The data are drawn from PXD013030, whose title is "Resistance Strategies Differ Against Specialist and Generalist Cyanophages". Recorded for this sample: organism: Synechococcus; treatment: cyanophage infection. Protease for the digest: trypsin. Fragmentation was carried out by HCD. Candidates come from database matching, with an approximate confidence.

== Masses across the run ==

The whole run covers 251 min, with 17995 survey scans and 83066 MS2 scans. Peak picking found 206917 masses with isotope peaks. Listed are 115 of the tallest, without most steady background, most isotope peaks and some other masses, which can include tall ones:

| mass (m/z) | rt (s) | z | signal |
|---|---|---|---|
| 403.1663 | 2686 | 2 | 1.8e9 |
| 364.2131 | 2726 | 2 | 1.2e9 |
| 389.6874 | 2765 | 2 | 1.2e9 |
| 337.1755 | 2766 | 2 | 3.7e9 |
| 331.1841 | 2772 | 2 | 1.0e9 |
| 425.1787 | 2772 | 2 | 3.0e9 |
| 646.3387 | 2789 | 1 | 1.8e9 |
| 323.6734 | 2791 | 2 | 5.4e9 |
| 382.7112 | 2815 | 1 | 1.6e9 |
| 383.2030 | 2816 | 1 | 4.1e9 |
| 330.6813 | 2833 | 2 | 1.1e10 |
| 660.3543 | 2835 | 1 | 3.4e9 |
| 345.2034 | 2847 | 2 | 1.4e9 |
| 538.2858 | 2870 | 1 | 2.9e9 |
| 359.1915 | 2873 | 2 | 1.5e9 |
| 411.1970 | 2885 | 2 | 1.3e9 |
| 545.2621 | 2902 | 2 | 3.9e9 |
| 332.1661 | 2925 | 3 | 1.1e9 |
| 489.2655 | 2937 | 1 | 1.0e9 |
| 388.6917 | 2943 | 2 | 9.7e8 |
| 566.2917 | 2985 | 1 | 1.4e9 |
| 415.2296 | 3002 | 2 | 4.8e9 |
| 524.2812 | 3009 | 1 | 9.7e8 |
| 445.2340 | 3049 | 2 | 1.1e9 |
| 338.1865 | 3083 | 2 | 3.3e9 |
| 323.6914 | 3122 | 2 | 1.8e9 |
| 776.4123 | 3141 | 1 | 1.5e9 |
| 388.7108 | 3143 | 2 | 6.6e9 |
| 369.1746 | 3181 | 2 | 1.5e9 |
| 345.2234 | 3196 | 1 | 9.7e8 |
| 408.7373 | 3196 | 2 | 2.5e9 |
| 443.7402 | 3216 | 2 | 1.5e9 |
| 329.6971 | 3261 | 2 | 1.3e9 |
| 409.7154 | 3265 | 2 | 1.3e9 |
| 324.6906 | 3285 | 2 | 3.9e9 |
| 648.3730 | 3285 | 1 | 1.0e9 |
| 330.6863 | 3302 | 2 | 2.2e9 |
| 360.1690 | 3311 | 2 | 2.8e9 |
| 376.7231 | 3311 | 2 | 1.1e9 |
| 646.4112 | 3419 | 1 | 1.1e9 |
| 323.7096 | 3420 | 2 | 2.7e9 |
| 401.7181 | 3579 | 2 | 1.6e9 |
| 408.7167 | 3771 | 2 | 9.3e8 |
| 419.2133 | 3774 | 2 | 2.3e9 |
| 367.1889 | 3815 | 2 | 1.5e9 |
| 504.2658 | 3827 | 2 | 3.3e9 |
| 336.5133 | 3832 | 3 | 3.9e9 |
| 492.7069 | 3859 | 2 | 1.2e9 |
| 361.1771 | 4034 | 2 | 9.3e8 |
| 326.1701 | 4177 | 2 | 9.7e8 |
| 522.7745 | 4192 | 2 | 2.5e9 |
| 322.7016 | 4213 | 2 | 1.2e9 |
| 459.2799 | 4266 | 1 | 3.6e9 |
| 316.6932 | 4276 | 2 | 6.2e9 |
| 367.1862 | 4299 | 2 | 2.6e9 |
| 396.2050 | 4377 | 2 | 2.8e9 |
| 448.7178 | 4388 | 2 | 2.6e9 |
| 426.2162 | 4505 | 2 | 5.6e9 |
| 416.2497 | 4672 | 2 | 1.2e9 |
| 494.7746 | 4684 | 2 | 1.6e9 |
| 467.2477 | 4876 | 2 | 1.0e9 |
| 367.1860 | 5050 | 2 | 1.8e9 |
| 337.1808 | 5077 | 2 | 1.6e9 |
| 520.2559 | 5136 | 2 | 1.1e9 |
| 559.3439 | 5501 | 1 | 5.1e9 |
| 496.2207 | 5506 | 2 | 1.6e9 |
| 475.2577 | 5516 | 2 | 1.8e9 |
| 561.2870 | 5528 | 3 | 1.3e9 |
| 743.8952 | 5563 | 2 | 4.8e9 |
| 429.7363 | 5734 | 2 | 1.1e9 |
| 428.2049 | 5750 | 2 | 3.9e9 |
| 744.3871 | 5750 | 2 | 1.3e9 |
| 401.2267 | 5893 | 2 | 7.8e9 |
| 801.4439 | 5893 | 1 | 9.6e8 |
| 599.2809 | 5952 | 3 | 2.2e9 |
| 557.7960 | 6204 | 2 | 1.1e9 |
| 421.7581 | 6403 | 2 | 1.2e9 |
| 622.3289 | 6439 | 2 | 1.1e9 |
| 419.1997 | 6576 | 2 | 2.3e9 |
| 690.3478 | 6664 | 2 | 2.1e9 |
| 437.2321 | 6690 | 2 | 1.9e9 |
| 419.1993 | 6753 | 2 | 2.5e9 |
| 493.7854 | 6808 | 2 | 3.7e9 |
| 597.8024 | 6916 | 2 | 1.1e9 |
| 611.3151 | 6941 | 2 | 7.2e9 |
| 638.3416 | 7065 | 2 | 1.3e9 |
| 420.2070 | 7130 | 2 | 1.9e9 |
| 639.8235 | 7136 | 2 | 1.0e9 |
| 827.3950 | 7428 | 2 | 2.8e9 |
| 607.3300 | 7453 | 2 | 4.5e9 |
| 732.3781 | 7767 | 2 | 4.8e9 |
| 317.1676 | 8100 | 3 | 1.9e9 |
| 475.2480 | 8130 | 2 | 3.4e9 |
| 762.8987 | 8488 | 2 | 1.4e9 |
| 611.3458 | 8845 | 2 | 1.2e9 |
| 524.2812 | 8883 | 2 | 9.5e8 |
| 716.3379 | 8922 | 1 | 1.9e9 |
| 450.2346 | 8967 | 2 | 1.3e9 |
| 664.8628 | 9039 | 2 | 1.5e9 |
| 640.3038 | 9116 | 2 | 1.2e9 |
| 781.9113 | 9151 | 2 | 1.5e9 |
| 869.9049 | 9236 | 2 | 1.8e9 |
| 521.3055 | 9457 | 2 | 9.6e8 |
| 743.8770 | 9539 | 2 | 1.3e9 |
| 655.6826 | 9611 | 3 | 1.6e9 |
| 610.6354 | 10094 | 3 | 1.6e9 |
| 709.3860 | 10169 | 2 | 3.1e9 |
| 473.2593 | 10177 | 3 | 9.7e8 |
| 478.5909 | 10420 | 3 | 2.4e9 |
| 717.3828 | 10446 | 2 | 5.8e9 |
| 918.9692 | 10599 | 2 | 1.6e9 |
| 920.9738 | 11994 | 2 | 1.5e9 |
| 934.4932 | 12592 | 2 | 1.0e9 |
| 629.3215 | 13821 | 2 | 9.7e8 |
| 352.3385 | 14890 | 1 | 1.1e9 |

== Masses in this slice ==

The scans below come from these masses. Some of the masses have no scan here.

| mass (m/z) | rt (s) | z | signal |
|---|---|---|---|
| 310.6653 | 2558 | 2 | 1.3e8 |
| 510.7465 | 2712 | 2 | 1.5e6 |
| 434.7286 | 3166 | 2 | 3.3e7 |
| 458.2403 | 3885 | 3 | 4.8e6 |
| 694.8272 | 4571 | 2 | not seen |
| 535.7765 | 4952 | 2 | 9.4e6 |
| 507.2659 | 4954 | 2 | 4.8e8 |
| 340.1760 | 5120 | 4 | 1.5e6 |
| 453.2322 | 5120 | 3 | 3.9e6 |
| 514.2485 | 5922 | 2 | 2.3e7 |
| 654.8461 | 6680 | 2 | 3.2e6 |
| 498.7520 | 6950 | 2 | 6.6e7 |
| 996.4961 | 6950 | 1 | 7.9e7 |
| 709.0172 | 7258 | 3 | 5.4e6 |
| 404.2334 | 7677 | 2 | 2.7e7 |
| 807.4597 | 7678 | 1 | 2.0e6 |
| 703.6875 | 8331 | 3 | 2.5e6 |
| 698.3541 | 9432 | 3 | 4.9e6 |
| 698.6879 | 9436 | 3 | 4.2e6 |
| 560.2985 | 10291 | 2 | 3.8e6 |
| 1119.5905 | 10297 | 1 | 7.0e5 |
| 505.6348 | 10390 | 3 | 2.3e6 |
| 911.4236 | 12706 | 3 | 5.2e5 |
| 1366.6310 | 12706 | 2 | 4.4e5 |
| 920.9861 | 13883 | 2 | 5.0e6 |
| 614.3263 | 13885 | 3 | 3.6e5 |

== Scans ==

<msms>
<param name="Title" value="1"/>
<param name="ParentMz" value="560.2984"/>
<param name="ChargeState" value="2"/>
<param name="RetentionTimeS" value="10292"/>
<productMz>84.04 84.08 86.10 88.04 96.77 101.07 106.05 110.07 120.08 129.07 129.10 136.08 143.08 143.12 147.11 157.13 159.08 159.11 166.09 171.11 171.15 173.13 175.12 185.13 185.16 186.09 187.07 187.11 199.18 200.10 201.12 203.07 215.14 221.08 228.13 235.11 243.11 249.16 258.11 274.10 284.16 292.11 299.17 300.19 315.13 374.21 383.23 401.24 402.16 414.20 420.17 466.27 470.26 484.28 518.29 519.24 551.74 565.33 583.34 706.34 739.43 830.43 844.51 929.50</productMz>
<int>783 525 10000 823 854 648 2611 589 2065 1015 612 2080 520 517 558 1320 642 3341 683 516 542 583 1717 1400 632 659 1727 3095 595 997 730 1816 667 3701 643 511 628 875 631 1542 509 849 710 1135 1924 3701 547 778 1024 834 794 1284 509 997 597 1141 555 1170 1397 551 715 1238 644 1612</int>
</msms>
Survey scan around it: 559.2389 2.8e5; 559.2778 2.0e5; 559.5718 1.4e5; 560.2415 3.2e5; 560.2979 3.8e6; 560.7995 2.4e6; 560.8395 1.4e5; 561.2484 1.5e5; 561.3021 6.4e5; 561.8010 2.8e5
Ion assignments: Imm-L/I = 86.10 | y2 = 221.08 | a2 = 159.11 | b2 = 187.11 | y1 = 106.05 | internal GAAD = 315.13 | y2-H2O = 203.07 | internal AD = 187.07 | y3-H2O = 274.10 | b6-H2O = 583.34 | y6 = 519.24 | b3 = 300.19 | y5-H2O = 402.16 | internal GA = 129.07 | internal GAA = 200.10 | b5-H2O = 484.28 | y3 = 292.11 | y1-H2O = 88.04 | y5 = 420.17 | b4 = 401.24 | internal TV = 201.12 | b8-H2O = 739.43 | internal VGAA = 299.17 | internal IT = 215.14 | internal GA-CO = 101.07 | internal VGA = 228.13 | internal AD-CO = 159.08 | internal AAD = 258.11 | internal TV-CO = 173.13 | b4-H2O = 383.23 | internal AA = 143.08
Matches: {"SVITTVVGAADS": 0.99}

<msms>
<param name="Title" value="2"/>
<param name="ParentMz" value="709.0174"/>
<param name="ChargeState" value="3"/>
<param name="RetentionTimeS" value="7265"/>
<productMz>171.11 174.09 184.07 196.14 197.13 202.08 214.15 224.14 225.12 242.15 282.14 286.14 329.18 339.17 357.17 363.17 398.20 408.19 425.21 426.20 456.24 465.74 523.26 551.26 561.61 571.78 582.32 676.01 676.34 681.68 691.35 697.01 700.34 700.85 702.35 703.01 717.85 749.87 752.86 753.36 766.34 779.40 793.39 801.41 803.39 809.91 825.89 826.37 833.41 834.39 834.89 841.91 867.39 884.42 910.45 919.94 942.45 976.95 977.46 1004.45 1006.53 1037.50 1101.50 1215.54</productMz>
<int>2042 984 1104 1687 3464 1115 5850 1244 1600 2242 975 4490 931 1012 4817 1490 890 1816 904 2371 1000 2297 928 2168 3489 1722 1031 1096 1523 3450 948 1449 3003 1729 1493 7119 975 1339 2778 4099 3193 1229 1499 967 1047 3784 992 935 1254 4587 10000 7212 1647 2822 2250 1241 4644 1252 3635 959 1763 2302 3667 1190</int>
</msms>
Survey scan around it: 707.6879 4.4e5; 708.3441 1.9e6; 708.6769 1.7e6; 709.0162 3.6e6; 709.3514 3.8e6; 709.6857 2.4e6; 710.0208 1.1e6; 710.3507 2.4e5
Ion assignments: y15++ = 841.91 | precursor-H2O+++ = 703.01 | a2 = 214.15 | y18++ = 942.45 | y15-CH4SO++ = 809.91 | y9 = 1101.50 | y6 = 766.34 | y12++ = 700.34 | b5-NH3 = 426.20 | y9-CH4SO = 1037.50 | y18-CH4SO++ = 910.45 | b2 = 242.15 | y9++ = 551.26 | internal LG = 171.11 | b11-H2O = 1006.53 | y7 = 867.39 | b2-NH3 = 225.12 | y14++ = 793.39 | y6-CH4SO = 702.35 | y13++ = 749.87 | y15-NH3++ = 833.41 | b2-H2O = 224.14 | b9-H2O = 779.40 | y10 = 1215.54 | internal GGS = 202.08 | internal GGS-H2O = 184.07 | y7-CH4SO = 803.39 | internal PSVALN = 582.32 | b4-NH3 = 339.17 | b3-NH3 = 282.14 | y8 = 1004.45 | b5-H2O = 425.21
Matches: {"QLGGSPSVALNPHTPM(+15.99)EM(+15.99)VK": 0.99}

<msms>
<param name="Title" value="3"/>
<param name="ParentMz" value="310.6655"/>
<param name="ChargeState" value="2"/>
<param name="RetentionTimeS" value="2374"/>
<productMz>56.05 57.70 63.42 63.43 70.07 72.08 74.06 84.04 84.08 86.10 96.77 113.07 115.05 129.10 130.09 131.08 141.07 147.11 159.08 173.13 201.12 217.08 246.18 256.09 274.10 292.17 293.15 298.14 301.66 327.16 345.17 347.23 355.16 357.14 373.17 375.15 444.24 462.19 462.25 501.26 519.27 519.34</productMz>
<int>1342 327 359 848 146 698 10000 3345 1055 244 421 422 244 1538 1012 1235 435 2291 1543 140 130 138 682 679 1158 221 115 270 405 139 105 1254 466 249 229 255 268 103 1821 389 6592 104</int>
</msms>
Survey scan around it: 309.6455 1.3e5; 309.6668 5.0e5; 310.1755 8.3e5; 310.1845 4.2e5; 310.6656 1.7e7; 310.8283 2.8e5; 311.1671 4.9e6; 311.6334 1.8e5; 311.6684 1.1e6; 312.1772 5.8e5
Ion assignments: no assignments
Matches: none found

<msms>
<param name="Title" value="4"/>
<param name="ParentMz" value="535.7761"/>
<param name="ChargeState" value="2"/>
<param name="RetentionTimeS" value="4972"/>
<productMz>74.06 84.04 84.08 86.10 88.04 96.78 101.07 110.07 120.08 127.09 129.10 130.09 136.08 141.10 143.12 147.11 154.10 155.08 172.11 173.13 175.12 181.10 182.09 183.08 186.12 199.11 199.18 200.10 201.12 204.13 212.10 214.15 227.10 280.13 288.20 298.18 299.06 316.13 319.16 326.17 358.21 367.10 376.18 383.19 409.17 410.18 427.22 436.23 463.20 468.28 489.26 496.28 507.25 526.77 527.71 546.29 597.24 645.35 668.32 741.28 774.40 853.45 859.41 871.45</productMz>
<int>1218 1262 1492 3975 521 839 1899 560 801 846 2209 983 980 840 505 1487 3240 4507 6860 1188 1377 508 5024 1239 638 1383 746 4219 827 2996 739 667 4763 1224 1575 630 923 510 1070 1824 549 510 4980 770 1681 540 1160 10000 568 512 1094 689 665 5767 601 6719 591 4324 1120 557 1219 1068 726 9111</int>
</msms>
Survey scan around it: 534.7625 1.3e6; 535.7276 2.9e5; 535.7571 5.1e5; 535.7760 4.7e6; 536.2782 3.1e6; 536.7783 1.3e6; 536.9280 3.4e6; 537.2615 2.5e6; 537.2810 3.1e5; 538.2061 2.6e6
Ion assignments: y8++ = 436.23 | y8 = 871.45 | a2 = 172.11 | y5 = 546.29 | precursor-H2O++ = 526.77 | b2-H2O = 182.09 | y3 = 376.18 | internal PE = 227.10 | y6 = 645.35 | b2 = 200.10 | Imm-L/I = 86.10 | y1-H2O = 129.10 | a1 = 101.07 | internal PEV = 326.17 | b4-NH3 = 409.17 | Imm-K-NH3 = 84.08 | y1 = 147.11 | internal PE-CO = 199.11 | Imm-E-H2O = 84.04 | b2-NH3 = 183.08 | b3-NH3 = 280.13 | y7 = 774.40 | y8-H2O++ = 427.22 | y4 = 489.26 | y2 = 319.16 | y1-NH3 = 130.09 | internal PEVG = 383.19
Matches: {"QAPEVGIGD(+57.02)K": 0.75, "other": 0.25}

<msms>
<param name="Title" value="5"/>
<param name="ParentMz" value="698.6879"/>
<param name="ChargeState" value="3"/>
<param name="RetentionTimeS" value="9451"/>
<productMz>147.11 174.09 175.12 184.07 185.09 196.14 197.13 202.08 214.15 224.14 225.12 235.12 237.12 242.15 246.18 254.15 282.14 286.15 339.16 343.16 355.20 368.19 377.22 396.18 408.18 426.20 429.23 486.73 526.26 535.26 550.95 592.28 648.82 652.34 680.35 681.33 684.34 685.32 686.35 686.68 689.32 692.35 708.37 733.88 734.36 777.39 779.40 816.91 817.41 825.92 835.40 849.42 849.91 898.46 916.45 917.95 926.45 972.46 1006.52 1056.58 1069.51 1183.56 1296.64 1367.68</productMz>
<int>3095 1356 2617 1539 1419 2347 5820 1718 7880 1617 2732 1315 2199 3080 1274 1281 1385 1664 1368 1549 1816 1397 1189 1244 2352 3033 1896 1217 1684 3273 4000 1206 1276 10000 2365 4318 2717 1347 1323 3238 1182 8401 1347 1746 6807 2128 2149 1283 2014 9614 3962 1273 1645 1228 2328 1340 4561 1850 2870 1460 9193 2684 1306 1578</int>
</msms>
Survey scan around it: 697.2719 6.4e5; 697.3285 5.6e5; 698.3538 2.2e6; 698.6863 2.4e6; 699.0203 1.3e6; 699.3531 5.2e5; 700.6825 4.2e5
Ion assignments: y15++ = 825.92 | y9 = 1069.51 | precursor-H2O+++ = 692.35 | a2 = 214.15 | y6 = 734.36 | y18++ = 926.45 | y7 = 835.40 | y9++ = 535.26 | y1 = 147.11 | b2 = 242.15 | b5-NH3 = 426.20 | b11-H2O = 1006.52 | b2-NH3 = 225.12 | y12++ = 684.34 | y10 = 1183.56 | b14++ = 680.35 | b9-H2O = 779.40 | y14++ = 777.39 | y15-NH3++ = 817.41 | y8 = 972.46 | internal PSVA = 355.20 | y13++ = 733.88 | internal GGS = 202.08 | y9-H2O++ = 526.26 | b17-H2O++ = 849.91 | b2-H2O = 224.14 | y12 = 1367.68 | internal GGS-H2O = 184.07 | internal SP = 185.09 | b3-NH3 = 282.14 | b4-NH3 = 339.16 | b8-H2O = 708.37 | y18-NH3++ = 917.95 | internal PH = 235.12 | y11 = 1296.64 | y15-H2O++ = 816.91 | y11++ = 648.82 | y2 = 246.18 | y8++ = 486.73 | y10++ = 592.28 | y3 = 377.22
Matches: {"QLGGSPSVALNPHTPMEMVK isolated at M+1": 0.99}

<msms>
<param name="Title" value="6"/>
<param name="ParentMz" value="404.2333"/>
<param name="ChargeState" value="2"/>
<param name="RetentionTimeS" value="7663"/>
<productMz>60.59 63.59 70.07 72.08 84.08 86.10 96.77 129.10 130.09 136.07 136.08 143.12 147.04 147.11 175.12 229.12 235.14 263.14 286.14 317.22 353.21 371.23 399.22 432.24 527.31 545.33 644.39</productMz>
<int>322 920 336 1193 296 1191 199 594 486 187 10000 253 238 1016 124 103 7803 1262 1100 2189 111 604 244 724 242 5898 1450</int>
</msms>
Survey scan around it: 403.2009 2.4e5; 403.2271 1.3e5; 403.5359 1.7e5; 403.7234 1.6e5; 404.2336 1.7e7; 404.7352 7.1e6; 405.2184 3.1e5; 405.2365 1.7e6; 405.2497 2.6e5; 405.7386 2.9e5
Ion assignments: Imm-Y = 136.08 | a2 = 235.14 | y5 = 545.33 | y3 = 317.22 | y6 = 644.39 | b2 = 263.14 | Imm-V = 72.08 | Imm-L/I = 86.10 | internal LDG = 286.14 | y1 = 147.11 | y4 = 432.24 | y1-H2O = 129.10 | y1-NH3 = 130.09 | Imm-K-NH3 = 84.08 | internal LDGL = 399.22 | y5-H2O = 527.31 | internal LD = 229.12
Matches: {"YVLDGLK": 0.98}

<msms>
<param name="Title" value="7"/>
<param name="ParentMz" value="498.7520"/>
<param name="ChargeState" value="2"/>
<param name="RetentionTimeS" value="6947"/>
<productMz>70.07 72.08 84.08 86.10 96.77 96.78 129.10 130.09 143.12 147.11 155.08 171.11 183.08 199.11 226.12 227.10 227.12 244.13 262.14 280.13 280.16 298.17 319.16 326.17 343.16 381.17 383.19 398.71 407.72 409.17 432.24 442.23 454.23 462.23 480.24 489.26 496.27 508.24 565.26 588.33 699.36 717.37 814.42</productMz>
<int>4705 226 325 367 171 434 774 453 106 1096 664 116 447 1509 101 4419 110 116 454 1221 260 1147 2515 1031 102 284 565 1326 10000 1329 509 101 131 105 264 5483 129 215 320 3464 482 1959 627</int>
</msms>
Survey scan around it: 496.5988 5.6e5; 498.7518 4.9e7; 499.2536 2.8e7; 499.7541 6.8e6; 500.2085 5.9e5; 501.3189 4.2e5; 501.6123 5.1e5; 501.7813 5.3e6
Ion assignments: y8++ = 407.72 | y5 = 489.26 | Imm-P = 70.07 | internal PE = 227.10 | y6 = 588.33 | y3 = 319.16 | y7 = 717.37 | internal PE-CO = 199.11 | b4 = 409.17 | y8-H2O++ = 398.71 | b3 = 280.13 | y1 = 147.11 | internal PEV = 326.17 | y1-H2O = 129.10 | a2 = 155.08 | y8 = 814.42 | internal PEVG = 383.19 | y4 = 432.24 | y7-H2O = 699.36 | y2 = 262.14 | y1-NH3 = 130.09 | b2 = 183.08 | Imm-L/I = 86.10 | Imm-K-NH3 = 84.08 | b6 = 565.26 | a4 = 381.17 | a5 = 480.24 | Imm-V = 72.08 | b5 = 508.24 | internal PEVGI = 496.27 | internal GI = 171.11 | y2-H2O = 244.13 | internal GI-CO = 143.12 | internal GIGD = 343.16
Matches: {"(-17.03)-QAPEVGIGDK": 0.99}

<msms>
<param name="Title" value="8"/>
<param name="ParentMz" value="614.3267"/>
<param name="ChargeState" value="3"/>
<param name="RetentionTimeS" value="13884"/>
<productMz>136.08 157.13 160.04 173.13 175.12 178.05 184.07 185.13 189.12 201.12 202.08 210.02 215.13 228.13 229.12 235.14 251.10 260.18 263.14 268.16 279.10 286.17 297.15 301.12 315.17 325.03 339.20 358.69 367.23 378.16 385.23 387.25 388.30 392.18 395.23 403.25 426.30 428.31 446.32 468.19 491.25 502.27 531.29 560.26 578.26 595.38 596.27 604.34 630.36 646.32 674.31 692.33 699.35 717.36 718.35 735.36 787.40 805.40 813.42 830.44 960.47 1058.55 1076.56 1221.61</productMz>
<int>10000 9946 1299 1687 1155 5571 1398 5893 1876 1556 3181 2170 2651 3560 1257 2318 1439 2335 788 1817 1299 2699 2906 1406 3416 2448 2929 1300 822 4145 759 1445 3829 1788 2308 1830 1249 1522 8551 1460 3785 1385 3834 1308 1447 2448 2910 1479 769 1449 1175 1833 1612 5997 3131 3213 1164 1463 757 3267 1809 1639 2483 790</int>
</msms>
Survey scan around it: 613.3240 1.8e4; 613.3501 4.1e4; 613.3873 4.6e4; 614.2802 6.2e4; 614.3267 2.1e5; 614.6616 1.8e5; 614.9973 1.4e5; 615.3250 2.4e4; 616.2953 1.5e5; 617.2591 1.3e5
Ion assignments: Imm-Y = 136.08 | a2 = 157.13 | b7-H2O = 717.36 | b2 = 185.13 | internal DYV = 378.16 | internal LDYV = 491.25 | internal INS = 315.17 | b8-H2O = 830.44 | b7 = 735.36 | b4-H2O = 339.20 | internal INS-H2O = 297.15 | b3 = 286.17 | b10 = 1076.56 | y2 = 189.12 | b3-H2O = 268.16 | internal LDY = 392.18 | b10-H2O = 1058.55 | b5-H2O = 502.27 | b11-H2O = 1221.61
Matches: {"ALTAYNTLLDYVINSLG": 0.90}

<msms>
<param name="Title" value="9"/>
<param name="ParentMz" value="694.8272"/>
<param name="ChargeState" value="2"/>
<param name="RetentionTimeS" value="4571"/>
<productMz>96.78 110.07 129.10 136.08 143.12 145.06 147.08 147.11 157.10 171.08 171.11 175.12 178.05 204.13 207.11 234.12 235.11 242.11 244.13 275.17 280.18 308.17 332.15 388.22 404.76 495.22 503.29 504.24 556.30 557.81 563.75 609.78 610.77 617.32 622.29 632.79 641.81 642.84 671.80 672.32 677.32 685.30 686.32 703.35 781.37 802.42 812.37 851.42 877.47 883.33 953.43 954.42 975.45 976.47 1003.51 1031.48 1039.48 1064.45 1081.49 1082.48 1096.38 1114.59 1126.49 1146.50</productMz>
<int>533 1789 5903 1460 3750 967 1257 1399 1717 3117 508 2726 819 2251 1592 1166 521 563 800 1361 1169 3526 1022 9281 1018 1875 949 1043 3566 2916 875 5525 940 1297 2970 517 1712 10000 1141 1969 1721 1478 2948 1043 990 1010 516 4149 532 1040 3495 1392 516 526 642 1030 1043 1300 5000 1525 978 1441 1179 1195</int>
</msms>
Ion assignments: y10++ = 609.78 | y9 = 1081.49 | a1 = 143.12 | b2 = 308.17 | y8 = 953.43 | precursor-NH3++ = 686.32 | y1 = 175.12 | Imm-H = 110.07 | Imm-Y = 136.08 | a2 = 280.18 | y6 = 781.37 | y4 = 503.29 | b1 = 171.11
Matches: {"(+57.02)-LHQGDYDQVTR": 0.80, "other": 0.20}

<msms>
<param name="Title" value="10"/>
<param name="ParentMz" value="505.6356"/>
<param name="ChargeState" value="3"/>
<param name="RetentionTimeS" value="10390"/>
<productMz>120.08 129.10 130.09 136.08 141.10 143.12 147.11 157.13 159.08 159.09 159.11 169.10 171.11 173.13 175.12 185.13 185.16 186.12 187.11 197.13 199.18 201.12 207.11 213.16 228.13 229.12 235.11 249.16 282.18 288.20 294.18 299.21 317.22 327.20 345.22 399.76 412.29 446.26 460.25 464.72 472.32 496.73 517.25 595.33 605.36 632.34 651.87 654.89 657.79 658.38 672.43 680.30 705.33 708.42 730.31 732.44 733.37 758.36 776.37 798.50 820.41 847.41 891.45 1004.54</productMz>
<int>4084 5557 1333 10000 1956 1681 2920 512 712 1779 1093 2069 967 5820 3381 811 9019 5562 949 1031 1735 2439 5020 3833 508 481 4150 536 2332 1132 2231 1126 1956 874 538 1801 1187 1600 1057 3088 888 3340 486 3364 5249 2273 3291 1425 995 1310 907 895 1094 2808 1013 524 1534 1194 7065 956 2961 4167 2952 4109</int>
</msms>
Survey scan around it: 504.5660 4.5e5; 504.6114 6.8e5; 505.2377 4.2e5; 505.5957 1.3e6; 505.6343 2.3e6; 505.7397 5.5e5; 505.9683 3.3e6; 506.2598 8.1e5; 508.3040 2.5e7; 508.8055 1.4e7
Ion assignments: a2 = 185.16 | y1-H2O = 129.10 | y9 = 1004.54 | b2 = 213.16 | y10++ = 595.33 | y11++ = 651.87 | y7 = 820.41 | y8 = 891.45 | y1 = 147.11 | y12++ = 708.42 | y5 = 632.34 | y3 = 317.22 | Imm-W = 159.09 | y4 = 446.26 | y1-NH3 = 130.09 | internal LIK(+57.02) = 412.29 | y3-H2O = 299.21 | y3++ = 159.11
Matches: {"VLIK(+57.02)IASTWEGIK": 0.90}

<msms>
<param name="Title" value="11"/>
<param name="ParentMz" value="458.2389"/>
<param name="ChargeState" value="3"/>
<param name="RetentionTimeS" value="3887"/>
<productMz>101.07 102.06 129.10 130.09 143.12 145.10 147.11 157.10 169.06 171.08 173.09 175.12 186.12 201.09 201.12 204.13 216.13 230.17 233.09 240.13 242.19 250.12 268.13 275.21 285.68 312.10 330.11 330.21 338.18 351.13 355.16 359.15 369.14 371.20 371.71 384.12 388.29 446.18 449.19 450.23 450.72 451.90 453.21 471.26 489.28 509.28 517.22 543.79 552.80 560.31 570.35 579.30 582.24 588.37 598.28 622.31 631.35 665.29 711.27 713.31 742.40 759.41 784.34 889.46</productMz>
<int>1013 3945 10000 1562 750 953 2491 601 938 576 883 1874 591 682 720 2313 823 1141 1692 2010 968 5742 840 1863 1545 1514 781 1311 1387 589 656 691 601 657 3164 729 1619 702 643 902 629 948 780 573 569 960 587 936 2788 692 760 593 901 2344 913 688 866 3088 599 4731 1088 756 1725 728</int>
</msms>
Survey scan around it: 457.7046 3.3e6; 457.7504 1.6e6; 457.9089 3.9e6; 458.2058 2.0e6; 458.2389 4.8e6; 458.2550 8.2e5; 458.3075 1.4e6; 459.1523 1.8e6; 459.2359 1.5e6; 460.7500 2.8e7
Ion assignments: no assignments
Matches: not identified

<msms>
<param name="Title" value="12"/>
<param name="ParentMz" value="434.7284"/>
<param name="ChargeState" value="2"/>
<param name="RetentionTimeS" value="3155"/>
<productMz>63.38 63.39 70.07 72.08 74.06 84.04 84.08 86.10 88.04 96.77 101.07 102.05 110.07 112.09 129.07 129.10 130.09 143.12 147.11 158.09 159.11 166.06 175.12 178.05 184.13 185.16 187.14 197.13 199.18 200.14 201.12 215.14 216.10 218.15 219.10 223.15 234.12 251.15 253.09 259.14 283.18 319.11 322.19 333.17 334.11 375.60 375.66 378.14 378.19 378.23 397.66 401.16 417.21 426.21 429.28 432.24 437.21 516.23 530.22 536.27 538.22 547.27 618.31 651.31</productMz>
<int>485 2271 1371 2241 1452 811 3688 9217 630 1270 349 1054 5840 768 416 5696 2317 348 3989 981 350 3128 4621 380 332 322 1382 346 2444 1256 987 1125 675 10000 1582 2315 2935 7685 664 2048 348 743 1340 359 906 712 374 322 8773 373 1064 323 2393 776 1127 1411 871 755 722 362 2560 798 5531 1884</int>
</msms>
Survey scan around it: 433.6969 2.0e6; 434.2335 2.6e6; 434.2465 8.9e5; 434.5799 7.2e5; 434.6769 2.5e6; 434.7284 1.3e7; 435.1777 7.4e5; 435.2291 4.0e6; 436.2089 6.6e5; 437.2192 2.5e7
Ion assignments: y2 = 218.15 | Imm-L/I = 86.10 | y7++ = 378.19 | b2 = 251.15 | Imm-H = 110.07 | y1-H2O = 129.10 | y6 = 618.31 | y1 = 147.11 | Imm-K-NH3 = 84.08 | y1-NH3 = 130.09 | a2 = 223.15 | Imm-V = 72.08 | b6 = 651.31 | y4 = 432.24 | b3 = 322.19 | y2-H2O = 200.14 | y2-NH3 = 201.12 | b4 = 437.21 | y5 = 547.27 | precursor-NH3++ = 426.21 | Imm-D = 88.04 | b5 = 536.27 | y3 = 333.17 | internal ADVD = 401.16
Matches: {"LHADVDAK": 0.99}

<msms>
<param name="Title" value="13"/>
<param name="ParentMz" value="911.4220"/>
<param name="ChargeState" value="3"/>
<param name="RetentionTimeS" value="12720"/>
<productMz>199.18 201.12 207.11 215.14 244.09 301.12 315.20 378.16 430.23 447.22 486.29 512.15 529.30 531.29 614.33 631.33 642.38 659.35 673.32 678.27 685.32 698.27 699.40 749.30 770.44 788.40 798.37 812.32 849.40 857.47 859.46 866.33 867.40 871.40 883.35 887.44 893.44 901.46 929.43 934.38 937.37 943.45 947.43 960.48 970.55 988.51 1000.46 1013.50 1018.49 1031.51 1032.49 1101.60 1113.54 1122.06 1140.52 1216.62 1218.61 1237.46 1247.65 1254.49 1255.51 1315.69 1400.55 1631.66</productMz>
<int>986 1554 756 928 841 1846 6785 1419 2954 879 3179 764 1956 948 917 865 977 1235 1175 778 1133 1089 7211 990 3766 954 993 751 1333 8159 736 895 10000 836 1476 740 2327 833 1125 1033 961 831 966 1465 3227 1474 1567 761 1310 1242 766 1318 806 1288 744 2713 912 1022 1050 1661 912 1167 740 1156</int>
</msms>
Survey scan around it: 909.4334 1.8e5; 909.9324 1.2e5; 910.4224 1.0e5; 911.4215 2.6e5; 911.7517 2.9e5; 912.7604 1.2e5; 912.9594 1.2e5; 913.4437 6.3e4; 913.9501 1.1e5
Ion assignments: y9 = 857.47 | y7 = 699.40 | y3 = 315.20 | y8 = 770.44 | y10 = 970.55 | y4 = 430.23 | y12 = 1216.62 | y5 = 529.30 | internal NEG = 301.12 | b12 = 1254.49 | y2-NH3 = 201.12 | b8 = 883.35 | internal YVD = 378.16 | y11 = 1101.60 | y13 = 1315.69 | b15 = 1631.66 | b6 = 698.27 | b12-NH3 = 1237.46 | y6 = 642.38 | b9-NH3 = 937.37 | b8-NH3 = 866.33 | internal NE = 244.09 | a2 = 207.11 | b7 = 812.32 | b13-NH3 = 1400.55
Matches: {"SFNEGYNAANGEYVDMLSAGIVDPAK": 0.99}

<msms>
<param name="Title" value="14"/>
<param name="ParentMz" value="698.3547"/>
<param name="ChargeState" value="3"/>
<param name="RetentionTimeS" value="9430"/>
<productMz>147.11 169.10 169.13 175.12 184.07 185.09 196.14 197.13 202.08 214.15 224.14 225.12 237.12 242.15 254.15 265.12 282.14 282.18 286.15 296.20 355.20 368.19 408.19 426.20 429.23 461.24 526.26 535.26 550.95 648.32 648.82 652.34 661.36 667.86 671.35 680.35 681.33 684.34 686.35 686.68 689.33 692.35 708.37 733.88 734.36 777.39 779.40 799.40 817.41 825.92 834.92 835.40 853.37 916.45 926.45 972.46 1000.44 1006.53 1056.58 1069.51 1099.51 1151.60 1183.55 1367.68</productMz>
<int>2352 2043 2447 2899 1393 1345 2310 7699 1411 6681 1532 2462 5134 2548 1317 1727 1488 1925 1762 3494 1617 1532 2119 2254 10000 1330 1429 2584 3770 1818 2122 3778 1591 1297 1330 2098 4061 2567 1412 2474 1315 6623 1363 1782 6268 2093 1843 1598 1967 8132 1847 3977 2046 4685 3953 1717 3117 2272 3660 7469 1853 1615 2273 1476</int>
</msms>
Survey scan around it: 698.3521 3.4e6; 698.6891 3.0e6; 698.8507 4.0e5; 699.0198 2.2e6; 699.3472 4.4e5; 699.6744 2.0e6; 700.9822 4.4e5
Relative to scan 2, this peptide measures about 31.99 Da lighter. Shared peaks include scan 2's b2. Shifted by that mass, divided by the ion's charge: that scan's y6 to 734.36, y7 to 835.40, y8 to 972.46, y9 to 1069.51, y9++ to 535.26.
Ion assignments: y15++ = 825.92 | y9 = 1069.51 | a2 = 214.15 | precursor-H2O+++ = 692.35 | y6 = 734.36 | y7 = 835.40 | y18++ = 926.45 | y9++ = 535.26 | y12++ = 684.34 | b2 = 242.15 | b2-NH3 = 225.12 | y1 = 147.11 | y10 = 1183.55 | b11-H2O = 1006.53 | b5-NH3 = 426.20 | y11++ = 648.82 | b14++ = 680.35 | y14++ = 777.39 | b9-H2O = 779.40 | y13++ = 733.88 | y8 = 972.46 | internal PSVA = 355.20 | b2-H2O = 224.14 | b3-NH3 = 282.14 | y12 = 1367.68 | y9-H2O++ = 526.26 | internal GGS = 202.08 | internal GGS-H2O = 184.07 | b8-H2O = 708.37 | internal SP = 185.09 | b14-H2O++ = 671.35
Matches: {"QLGGSPSVALNPHTPMEMVK": 0.99}

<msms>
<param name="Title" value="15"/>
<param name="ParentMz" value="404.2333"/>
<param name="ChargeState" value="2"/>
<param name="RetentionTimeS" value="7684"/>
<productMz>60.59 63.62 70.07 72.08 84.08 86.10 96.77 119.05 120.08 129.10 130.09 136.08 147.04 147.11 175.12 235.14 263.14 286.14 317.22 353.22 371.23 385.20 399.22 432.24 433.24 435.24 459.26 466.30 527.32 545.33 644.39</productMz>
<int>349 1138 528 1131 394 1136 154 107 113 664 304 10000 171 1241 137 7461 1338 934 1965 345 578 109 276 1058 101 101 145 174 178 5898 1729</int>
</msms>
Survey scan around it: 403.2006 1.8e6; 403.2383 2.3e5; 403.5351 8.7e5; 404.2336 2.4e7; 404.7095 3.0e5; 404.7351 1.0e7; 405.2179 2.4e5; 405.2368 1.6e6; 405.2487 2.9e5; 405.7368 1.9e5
Same precursor as scan 6 and at about the same time. Recurring here: that scan's b2, y1, y3, y4, y5 and y6.
Ion assignments: Imm-Y = 136.08 | a2 = 235.14 | y5 = 545.33 | y3 = 317.22 | y6 = 644.39 | b2 = 263.14 | y1 = 147.11 | Imm-L/I = 86.10 | Imm-V = 72.08 | y4 = 432.24 | internal LDG = 286.14 | y1-H2O = 129.10 | Imm-K-NH3 = 84.08 | y1-NH3 = 130.09 | internal LDGL = 399.22 | y5-H2O = 527.32 | internal VLDG = 385.20
Matches: {"YVLDGLK": 0.98}

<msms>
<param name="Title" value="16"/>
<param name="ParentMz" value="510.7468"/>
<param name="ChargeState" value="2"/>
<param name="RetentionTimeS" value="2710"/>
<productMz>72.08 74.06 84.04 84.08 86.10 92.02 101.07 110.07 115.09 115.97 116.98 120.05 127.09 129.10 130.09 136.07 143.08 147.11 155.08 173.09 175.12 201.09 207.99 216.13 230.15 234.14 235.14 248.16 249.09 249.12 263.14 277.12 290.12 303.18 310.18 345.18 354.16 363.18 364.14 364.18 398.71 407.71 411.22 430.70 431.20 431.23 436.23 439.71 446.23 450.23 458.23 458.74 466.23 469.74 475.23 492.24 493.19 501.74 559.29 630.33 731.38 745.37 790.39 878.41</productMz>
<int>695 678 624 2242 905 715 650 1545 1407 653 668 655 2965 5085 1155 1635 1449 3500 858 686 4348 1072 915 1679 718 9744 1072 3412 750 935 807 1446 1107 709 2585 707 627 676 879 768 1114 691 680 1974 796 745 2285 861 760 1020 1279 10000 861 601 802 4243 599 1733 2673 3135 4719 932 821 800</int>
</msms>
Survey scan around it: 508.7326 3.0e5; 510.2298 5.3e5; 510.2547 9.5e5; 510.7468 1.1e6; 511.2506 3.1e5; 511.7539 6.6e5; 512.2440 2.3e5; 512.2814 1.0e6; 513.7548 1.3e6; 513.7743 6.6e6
Ion assignments: y6 = 731.38 | y1 = 175.12 | y5 = 630.33 | y4 = 559.29 | y7-H2O++ = 430.70 | precursor-H2O++ = 501.74 | b2 = 143.08 | a2 = 115.09 | b3 = 290.12 | y7++ = 439.71 | y8-H2O++ = 466.23 | y8++ = 475.23 | y7 = 878.41 | y7-NH3++ = 431.20 | y3 = 431.23 | y2 = 303.18 | Imm-T = 74.06 | Imm-Q = 101.07 | Imm-Q-NH3 = 84.04
Matches: {"AAM(+15.99)TAQQQR": 0.99}

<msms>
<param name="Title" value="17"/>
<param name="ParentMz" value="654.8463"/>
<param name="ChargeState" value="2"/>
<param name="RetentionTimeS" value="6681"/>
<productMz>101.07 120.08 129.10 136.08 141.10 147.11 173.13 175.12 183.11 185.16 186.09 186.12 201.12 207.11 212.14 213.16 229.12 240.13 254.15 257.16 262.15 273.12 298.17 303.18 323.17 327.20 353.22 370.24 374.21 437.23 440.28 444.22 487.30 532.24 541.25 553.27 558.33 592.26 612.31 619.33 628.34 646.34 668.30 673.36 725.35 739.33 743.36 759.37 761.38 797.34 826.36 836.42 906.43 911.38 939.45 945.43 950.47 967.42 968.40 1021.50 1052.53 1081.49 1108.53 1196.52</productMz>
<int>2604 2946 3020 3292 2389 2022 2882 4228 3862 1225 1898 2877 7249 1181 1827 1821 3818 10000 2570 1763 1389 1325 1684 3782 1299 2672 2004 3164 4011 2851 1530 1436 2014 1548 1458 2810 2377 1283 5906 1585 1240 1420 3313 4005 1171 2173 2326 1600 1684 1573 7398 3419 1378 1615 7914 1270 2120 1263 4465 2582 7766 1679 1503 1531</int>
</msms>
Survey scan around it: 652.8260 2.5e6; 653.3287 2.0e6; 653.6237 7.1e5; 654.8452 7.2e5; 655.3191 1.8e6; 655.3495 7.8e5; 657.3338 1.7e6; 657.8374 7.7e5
Ion assignments: b2-NH3 = 240.13 | y8 = 939.45 | y9 = 1052.53 | y7 = 826.36 | y1 = 175.12 | b3 = 370.24 | Imm-F = 120.08 | y6 = 739.33 | b3-NH3 = 353.22 | b2 = 257.16 | y10++ = 619.33 | y2 = 262.15 | y5 = 592.26
Matches: {"AK(+57.02)LLSFSNESR": 0.70, "(+57.02)-AKLLSFSNESR": 0.05, "other": 0.25}
The site of the modification is ambiguous.

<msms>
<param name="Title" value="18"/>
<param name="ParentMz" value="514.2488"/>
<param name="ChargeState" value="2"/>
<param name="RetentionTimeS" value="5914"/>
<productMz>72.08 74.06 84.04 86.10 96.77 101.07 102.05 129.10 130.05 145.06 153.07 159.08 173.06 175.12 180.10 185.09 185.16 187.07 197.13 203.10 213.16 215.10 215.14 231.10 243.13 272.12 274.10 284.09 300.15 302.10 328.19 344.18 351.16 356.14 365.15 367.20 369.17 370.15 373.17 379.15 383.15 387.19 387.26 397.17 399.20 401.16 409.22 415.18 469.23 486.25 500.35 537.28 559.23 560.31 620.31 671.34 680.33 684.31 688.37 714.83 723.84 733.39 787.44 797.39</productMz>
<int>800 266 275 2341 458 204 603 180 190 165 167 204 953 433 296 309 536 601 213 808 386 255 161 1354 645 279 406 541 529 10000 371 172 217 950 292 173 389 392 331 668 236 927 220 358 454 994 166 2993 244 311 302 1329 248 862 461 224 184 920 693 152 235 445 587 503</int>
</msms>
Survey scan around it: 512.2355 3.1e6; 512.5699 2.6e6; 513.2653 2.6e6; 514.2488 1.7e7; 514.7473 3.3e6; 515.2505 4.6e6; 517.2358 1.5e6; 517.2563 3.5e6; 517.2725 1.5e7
Ion assignments: Imm-L/I = 86.10 | b2 = 231.10 | y5 = 537.28 | y6 = 684.31 | a2 = 203.10 | Imm-E = 102.05 | y7 = 797.39 | y6-CH4SO = 620.31 | y7++ = 399.20 | y7-CH4SO = 733.39 | y1 = 175.12 | Imm-E-H2O = 84.04 | a1 = 74.06 | y7-CH4SO++ = 367.20 | b3 = 344.18 | y3 = 409.22
Matches: {"TEIM(+15.99)GASFR": 0.99}

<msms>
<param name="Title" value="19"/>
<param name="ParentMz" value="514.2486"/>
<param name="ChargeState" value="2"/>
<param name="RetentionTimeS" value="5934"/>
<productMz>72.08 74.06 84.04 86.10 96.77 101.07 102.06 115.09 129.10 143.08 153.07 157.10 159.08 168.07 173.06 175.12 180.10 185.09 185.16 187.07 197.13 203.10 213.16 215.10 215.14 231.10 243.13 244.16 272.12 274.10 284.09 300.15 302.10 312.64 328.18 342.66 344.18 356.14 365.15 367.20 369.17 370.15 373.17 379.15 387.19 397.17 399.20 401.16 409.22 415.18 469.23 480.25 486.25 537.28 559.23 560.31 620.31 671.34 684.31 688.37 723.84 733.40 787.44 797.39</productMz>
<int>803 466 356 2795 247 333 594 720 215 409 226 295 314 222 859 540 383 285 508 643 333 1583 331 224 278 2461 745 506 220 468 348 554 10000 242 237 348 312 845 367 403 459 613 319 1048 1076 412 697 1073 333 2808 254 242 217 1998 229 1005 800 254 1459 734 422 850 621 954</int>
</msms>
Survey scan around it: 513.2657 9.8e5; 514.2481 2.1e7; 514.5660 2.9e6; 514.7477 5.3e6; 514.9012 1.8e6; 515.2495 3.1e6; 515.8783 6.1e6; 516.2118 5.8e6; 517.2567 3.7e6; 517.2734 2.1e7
The same precursor as scan 18 and at about the same time. Recurring here: scan 18's b2, b3, y1, y3, y5, y6, y7 and y7++.
Ion assignments: Imm-L/I = 86.10 | b2 = 231.10 | y5 = 537.28 | a2 = 203.10 | y6 = 684.31 | y7 = 797.39 | y7-CH4SO = 733.40 | y6-CH4SO = 620.31 | y7++ = 399.20 | Imm-E = 102.06 | y1 = 175.12 | a1 = 74.06 | y7-CH4SO++ = 367.20 | Imm-E-H2O = 84.04 | y6++ = 342.66 | y3 = 409.22 | b3 = 344.18 | y4 = 480.25
Matches: {"TEIM(+15.99)GASFR": 0.99}

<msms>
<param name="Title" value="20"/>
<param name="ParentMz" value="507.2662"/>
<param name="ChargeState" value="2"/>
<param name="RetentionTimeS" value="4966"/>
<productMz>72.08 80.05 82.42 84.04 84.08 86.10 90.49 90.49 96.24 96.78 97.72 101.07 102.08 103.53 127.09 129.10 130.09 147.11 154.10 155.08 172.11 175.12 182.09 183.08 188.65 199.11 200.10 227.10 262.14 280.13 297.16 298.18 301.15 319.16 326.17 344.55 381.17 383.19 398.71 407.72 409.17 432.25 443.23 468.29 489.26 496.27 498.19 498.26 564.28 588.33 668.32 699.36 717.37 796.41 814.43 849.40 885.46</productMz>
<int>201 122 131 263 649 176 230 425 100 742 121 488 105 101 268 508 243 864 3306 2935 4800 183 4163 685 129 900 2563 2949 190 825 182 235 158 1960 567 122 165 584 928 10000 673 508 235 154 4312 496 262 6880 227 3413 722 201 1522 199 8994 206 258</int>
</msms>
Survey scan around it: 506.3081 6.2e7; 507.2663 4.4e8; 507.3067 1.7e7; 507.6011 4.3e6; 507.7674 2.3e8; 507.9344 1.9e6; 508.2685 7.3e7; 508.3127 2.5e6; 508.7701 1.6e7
Relative to scan 7, the neutral mass is about 17.03 Da heavier. Recurring here: that scan's y2, y3, y4, y5, y6, y7, y8 and y8++. Moved by the same mass: that scan's b2 to 200.10.
Ion assignments: y8++ = 407.72 | y8 = 814.43 | precursor-H2O++ = 498.26 | a2 = 172.11 | y5 = 489.26 | b2-H2O = 182.09 | y6 = 588.33 | internal PE = 227.10 | b2 = 200.10 | y3 = 319.16 | y7 = 717.37 | y8-H2O++ = 398.71 | internal PE-CO = 199.11 | y1 = 147.11 | b3-NH3 = 280.13 | b2-NH3 = 183.08 | b4-NH3 = 409.17 | Imm-K-NH3 = 84.08 | internal PEVG = 383.19 | internal PEV = 326.17 | y1-H2O = 129.10 | y4 = 432.25 | internal PEVGI = 496.27 | a1 = 101.07 | Imm-E-H2O = 84.04 | y9 = 885.46 | y1-NH3 = 130.09 | y9++ = 443.23 | b6-H2O = 564.28 | b9-H2O = 849.40 | Imm-V = 72.08 | y7-H2O = 699.36 | y8-H2O = 796.41 | y2 = 262.14 | Imm-L/I = 86.10 | y3-H2O = 301.15 | a1 isotope = 102.08
Matches: {"QAPEVGIGDK": 0.99}

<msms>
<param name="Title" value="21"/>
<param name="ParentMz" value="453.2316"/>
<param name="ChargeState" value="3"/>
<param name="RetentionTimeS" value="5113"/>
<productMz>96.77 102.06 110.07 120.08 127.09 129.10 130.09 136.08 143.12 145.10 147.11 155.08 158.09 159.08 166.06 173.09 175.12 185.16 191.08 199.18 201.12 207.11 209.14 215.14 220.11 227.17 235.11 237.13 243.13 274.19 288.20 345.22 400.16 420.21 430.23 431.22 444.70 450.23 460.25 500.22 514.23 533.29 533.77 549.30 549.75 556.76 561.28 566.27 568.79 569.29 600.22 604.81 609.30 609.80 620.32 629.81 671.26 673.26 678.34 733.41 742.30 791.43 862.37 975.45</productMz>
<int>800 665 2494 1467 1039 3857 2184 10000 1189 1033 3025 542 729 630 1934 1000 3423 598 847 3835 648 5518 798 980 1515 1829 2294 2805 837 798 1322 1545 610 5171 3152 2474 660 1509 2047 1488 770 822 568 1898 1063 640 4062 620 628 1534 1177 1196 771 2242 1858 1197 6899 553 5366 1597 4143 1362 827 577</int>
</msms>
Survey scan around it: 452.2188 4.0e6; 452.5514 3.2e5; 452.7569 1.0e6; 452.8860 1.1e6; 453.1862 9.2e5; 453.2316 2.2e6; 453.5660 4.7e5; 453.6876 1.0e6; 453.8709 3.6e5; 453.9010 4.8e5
Ion assignments: y10+++ = 420.21 | y9++ = 561.28 | y1-H2O = 129.10 | y7++ = 430.23 | y1 = 147.11 | b2 = 237.13 | Imm-H = 110.07 | y1-NH3 = 130.09 | Imm-F = 120.08 | y10++ = 629.81 | b9++ = 549.75 | a2 = 209.14 | b8++ = 514.23 | Imm-E = 102.06
Matches: {"VHFDDREQALK": 0.99}

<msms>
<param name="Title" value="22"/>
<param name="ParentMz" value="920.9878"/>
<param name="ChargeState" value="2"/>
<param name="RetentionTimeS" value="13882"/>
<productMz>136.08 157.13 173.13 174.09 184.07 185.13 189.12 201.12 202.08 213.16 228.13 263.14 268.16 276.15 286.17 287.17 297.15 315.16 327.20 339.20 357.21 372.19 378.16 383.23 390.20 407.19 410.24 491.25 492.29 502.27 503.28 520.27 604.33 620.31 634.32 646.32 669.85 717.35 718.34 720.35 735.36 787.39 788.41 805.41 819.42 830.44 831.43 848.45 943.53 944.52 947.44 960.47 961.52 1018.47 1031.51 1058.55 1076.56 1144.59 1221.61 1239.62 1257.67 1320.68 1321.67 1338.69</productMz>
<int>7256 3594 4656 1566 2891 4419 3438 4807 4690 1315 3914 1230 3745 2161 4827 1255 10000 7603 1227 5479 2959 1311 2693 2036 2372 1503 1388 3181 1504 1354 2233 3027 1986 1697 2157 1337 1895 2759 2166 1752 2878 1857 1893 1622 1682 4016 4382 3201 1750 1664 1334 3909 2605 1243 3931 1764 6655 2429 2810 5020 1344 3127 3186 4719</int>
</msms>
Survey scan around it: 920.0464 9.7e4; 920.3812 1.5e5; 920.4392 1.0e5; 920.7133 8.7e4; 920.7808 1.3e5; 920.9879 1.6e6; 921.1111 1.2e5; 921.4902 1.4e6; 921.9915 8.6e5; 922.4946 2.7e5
The same neutral mass as scan 8, in a different charge state and at about the same time. Recurring here: scan 8's b2, b3, b7, b10 and y2.
Ion assignments: internal INS-H2O = 297.15 | internal INS = 315.16 | Imm-Y = 136.08 | b10 = 1076.56 | b4-H2O = 339.20 | b11 = 1239.62 | b3 = 286.17 | internal SL = 201.12 | b12 = 1338.69 | internal NS = 202.08 | internal SL-CO = 173.13 | b2 = 185.13 | b8-NH3 = 831.43 | b8-H2O = 830.44 | internal IN = 228.13 | b3-H2O = 268.16 | a2 = 157.13 | y2 = 189.12 | b8 = 848.45 | b12-NH3 = 1321.67 | internal LDYV = 491.25 | b12-H2O = 1320.68 | b5 = 520.27 | b4 = 357.21 | internal NS-H2O = 184.07 | b7 = 735.36 | b11-H2O = 1221.61 | b7-H2O = 717.35 | internal DYV = 378.16 | b9 = 961.52 | y4 = 390.20 | y5 = 503.28 | b7-NH3 = 718.34 | y3 = 276.15 | b6 = 634.32 | b10-H2O = 1058.55 | internal NS-CO = 174.09 | b5-H2O = 502.27 | internal VI = 213.16 | y4-H2O = 372.19 | internal YV = 263.14 | internal VIN = 327.20
Matches: {"ALTAYNTLLDYVINSLG": 0.99}

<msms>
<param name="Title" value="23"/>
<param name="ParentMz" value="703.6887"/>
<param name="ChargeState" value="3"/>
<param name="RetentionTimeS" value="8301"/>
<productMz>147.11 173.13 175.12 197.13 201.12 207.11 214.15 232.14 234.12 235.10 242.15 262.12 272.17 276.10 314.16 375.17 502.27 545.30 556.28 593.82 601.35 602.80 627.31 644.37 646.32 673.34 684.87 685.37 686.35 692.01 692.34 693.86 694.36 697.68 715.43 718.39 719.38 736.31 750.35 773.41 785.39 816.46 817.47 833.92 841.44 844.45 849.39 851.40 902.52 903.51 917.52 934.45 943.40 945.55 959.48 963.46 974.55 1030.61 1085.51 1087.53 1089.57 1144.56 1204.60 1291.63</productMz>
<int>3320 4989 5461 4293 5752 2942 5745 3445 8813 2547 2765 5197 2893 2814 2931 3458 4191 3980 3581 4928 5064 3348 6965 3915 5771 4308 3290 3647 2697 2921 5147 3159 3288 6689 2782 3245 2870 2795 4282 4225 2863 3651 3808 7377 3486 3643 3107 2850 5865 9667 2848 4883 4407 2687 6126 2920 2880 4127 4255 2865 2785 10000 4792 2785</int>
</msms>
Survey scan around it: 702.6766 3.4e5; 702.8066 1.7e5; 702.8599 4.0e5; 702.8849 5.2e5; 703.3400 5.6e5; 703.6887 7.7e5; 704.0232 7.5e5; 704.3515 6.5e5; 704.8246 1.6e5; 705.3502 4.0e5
Against scan 2, the neutral mass is about 15.99 Da lighter. Recurring here: that scan's b2. Moved by the same mass, divided by the ion's charge: that scan's y6 to 750.35, y7 to 851.40, y9 to 1085.51, y12++ to 692.34, y14++ to 785.39.
Ion assignments: y15++ = 833.92 | b7 = 627.31 | precursor-H2O+++ = 697.68 | a2 = 214.15 | y12++ = 692.34 | y18++ = 934.45 | y6 = 750.35 | y9 = 1085.51 | y1 = 147.11 | y14++ = 785.39 | y7 = 851.40 | b2 = 242.15 | y6-CH4SO = 686.35
Matches: {"QLGGSPSVALNPHTPMEM(+15.99)VK": 0.55, "QLGGSPSVALNPHTPM(+15.99)EMVK": 0.35}
The site of the modification is ambiguous.

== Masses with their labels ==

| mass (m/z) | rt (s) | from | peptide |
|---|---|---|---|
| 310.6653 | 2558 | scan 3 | unassigned |
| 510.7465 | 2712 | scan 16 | AAM(+15.99)TAQQQR |
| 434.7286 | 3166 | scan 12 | LHADVDAK |
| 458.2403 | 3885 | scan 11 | unassigned |
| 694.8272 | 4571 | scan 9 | (+57.02)-LHQGDYDQVTR (uncertain) |
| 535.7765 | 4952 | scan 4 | QAPEVGIGD(+57.02)K (uncertain) |
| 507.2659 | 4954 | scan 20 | QAPEVGIGDK |
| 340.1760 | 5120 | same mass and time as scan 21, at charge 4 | VHFDDREQALK |
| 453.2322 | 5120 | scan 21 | VHFDDREQALK |
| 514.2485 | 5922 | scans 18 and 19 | TEIM(+15.99)GASFR |
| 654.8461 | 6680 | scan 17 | AK(+57.02)LLSFSNESR (uncertain) |
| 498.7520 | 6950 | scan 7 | (-17.03)-QAPEVGIGDK |
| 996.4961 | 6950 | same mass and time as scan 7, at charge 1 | (-17.03)-QAPEVGIGDK |
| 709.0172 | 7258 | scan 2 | QLGGSPSVALNPHTPM(+15.99)EM(+15.99)VK |
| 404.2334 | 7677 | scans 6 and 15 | YVLDGLK |
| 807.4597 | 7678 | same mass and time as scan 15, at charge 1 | YVLDGLK |
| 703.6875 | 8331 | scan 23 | QLGGSPSVALNPHTPMEM(+15.99)VK (site uncertain) |
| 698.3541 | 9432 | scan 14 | QLGGSPSVALNPHTPMEMVK |
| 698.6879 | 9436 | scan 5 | QLGGSPSVALNPHTPMEMVK isolated at M+1 |
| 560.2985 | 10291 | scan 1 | SVITTVVGAADS |
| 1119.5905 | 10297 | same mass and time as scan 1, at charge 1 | SVITTVVGAADS |
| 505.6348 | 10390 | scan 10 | VLIK(+57.02)IASTWEGIK |
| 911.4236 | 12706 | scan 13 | SFNEGYNAANGEYVDMLSAGIVDPAK |
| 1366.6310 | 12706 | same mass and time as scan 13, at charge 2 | SFNEGYNAANGEYVDMLSAGIVDPAK |
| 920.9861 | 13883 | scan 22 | ALTAYNTLLDYVINSLG |
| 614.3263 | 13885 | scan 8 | ALTAYNTLLDYVINSLG |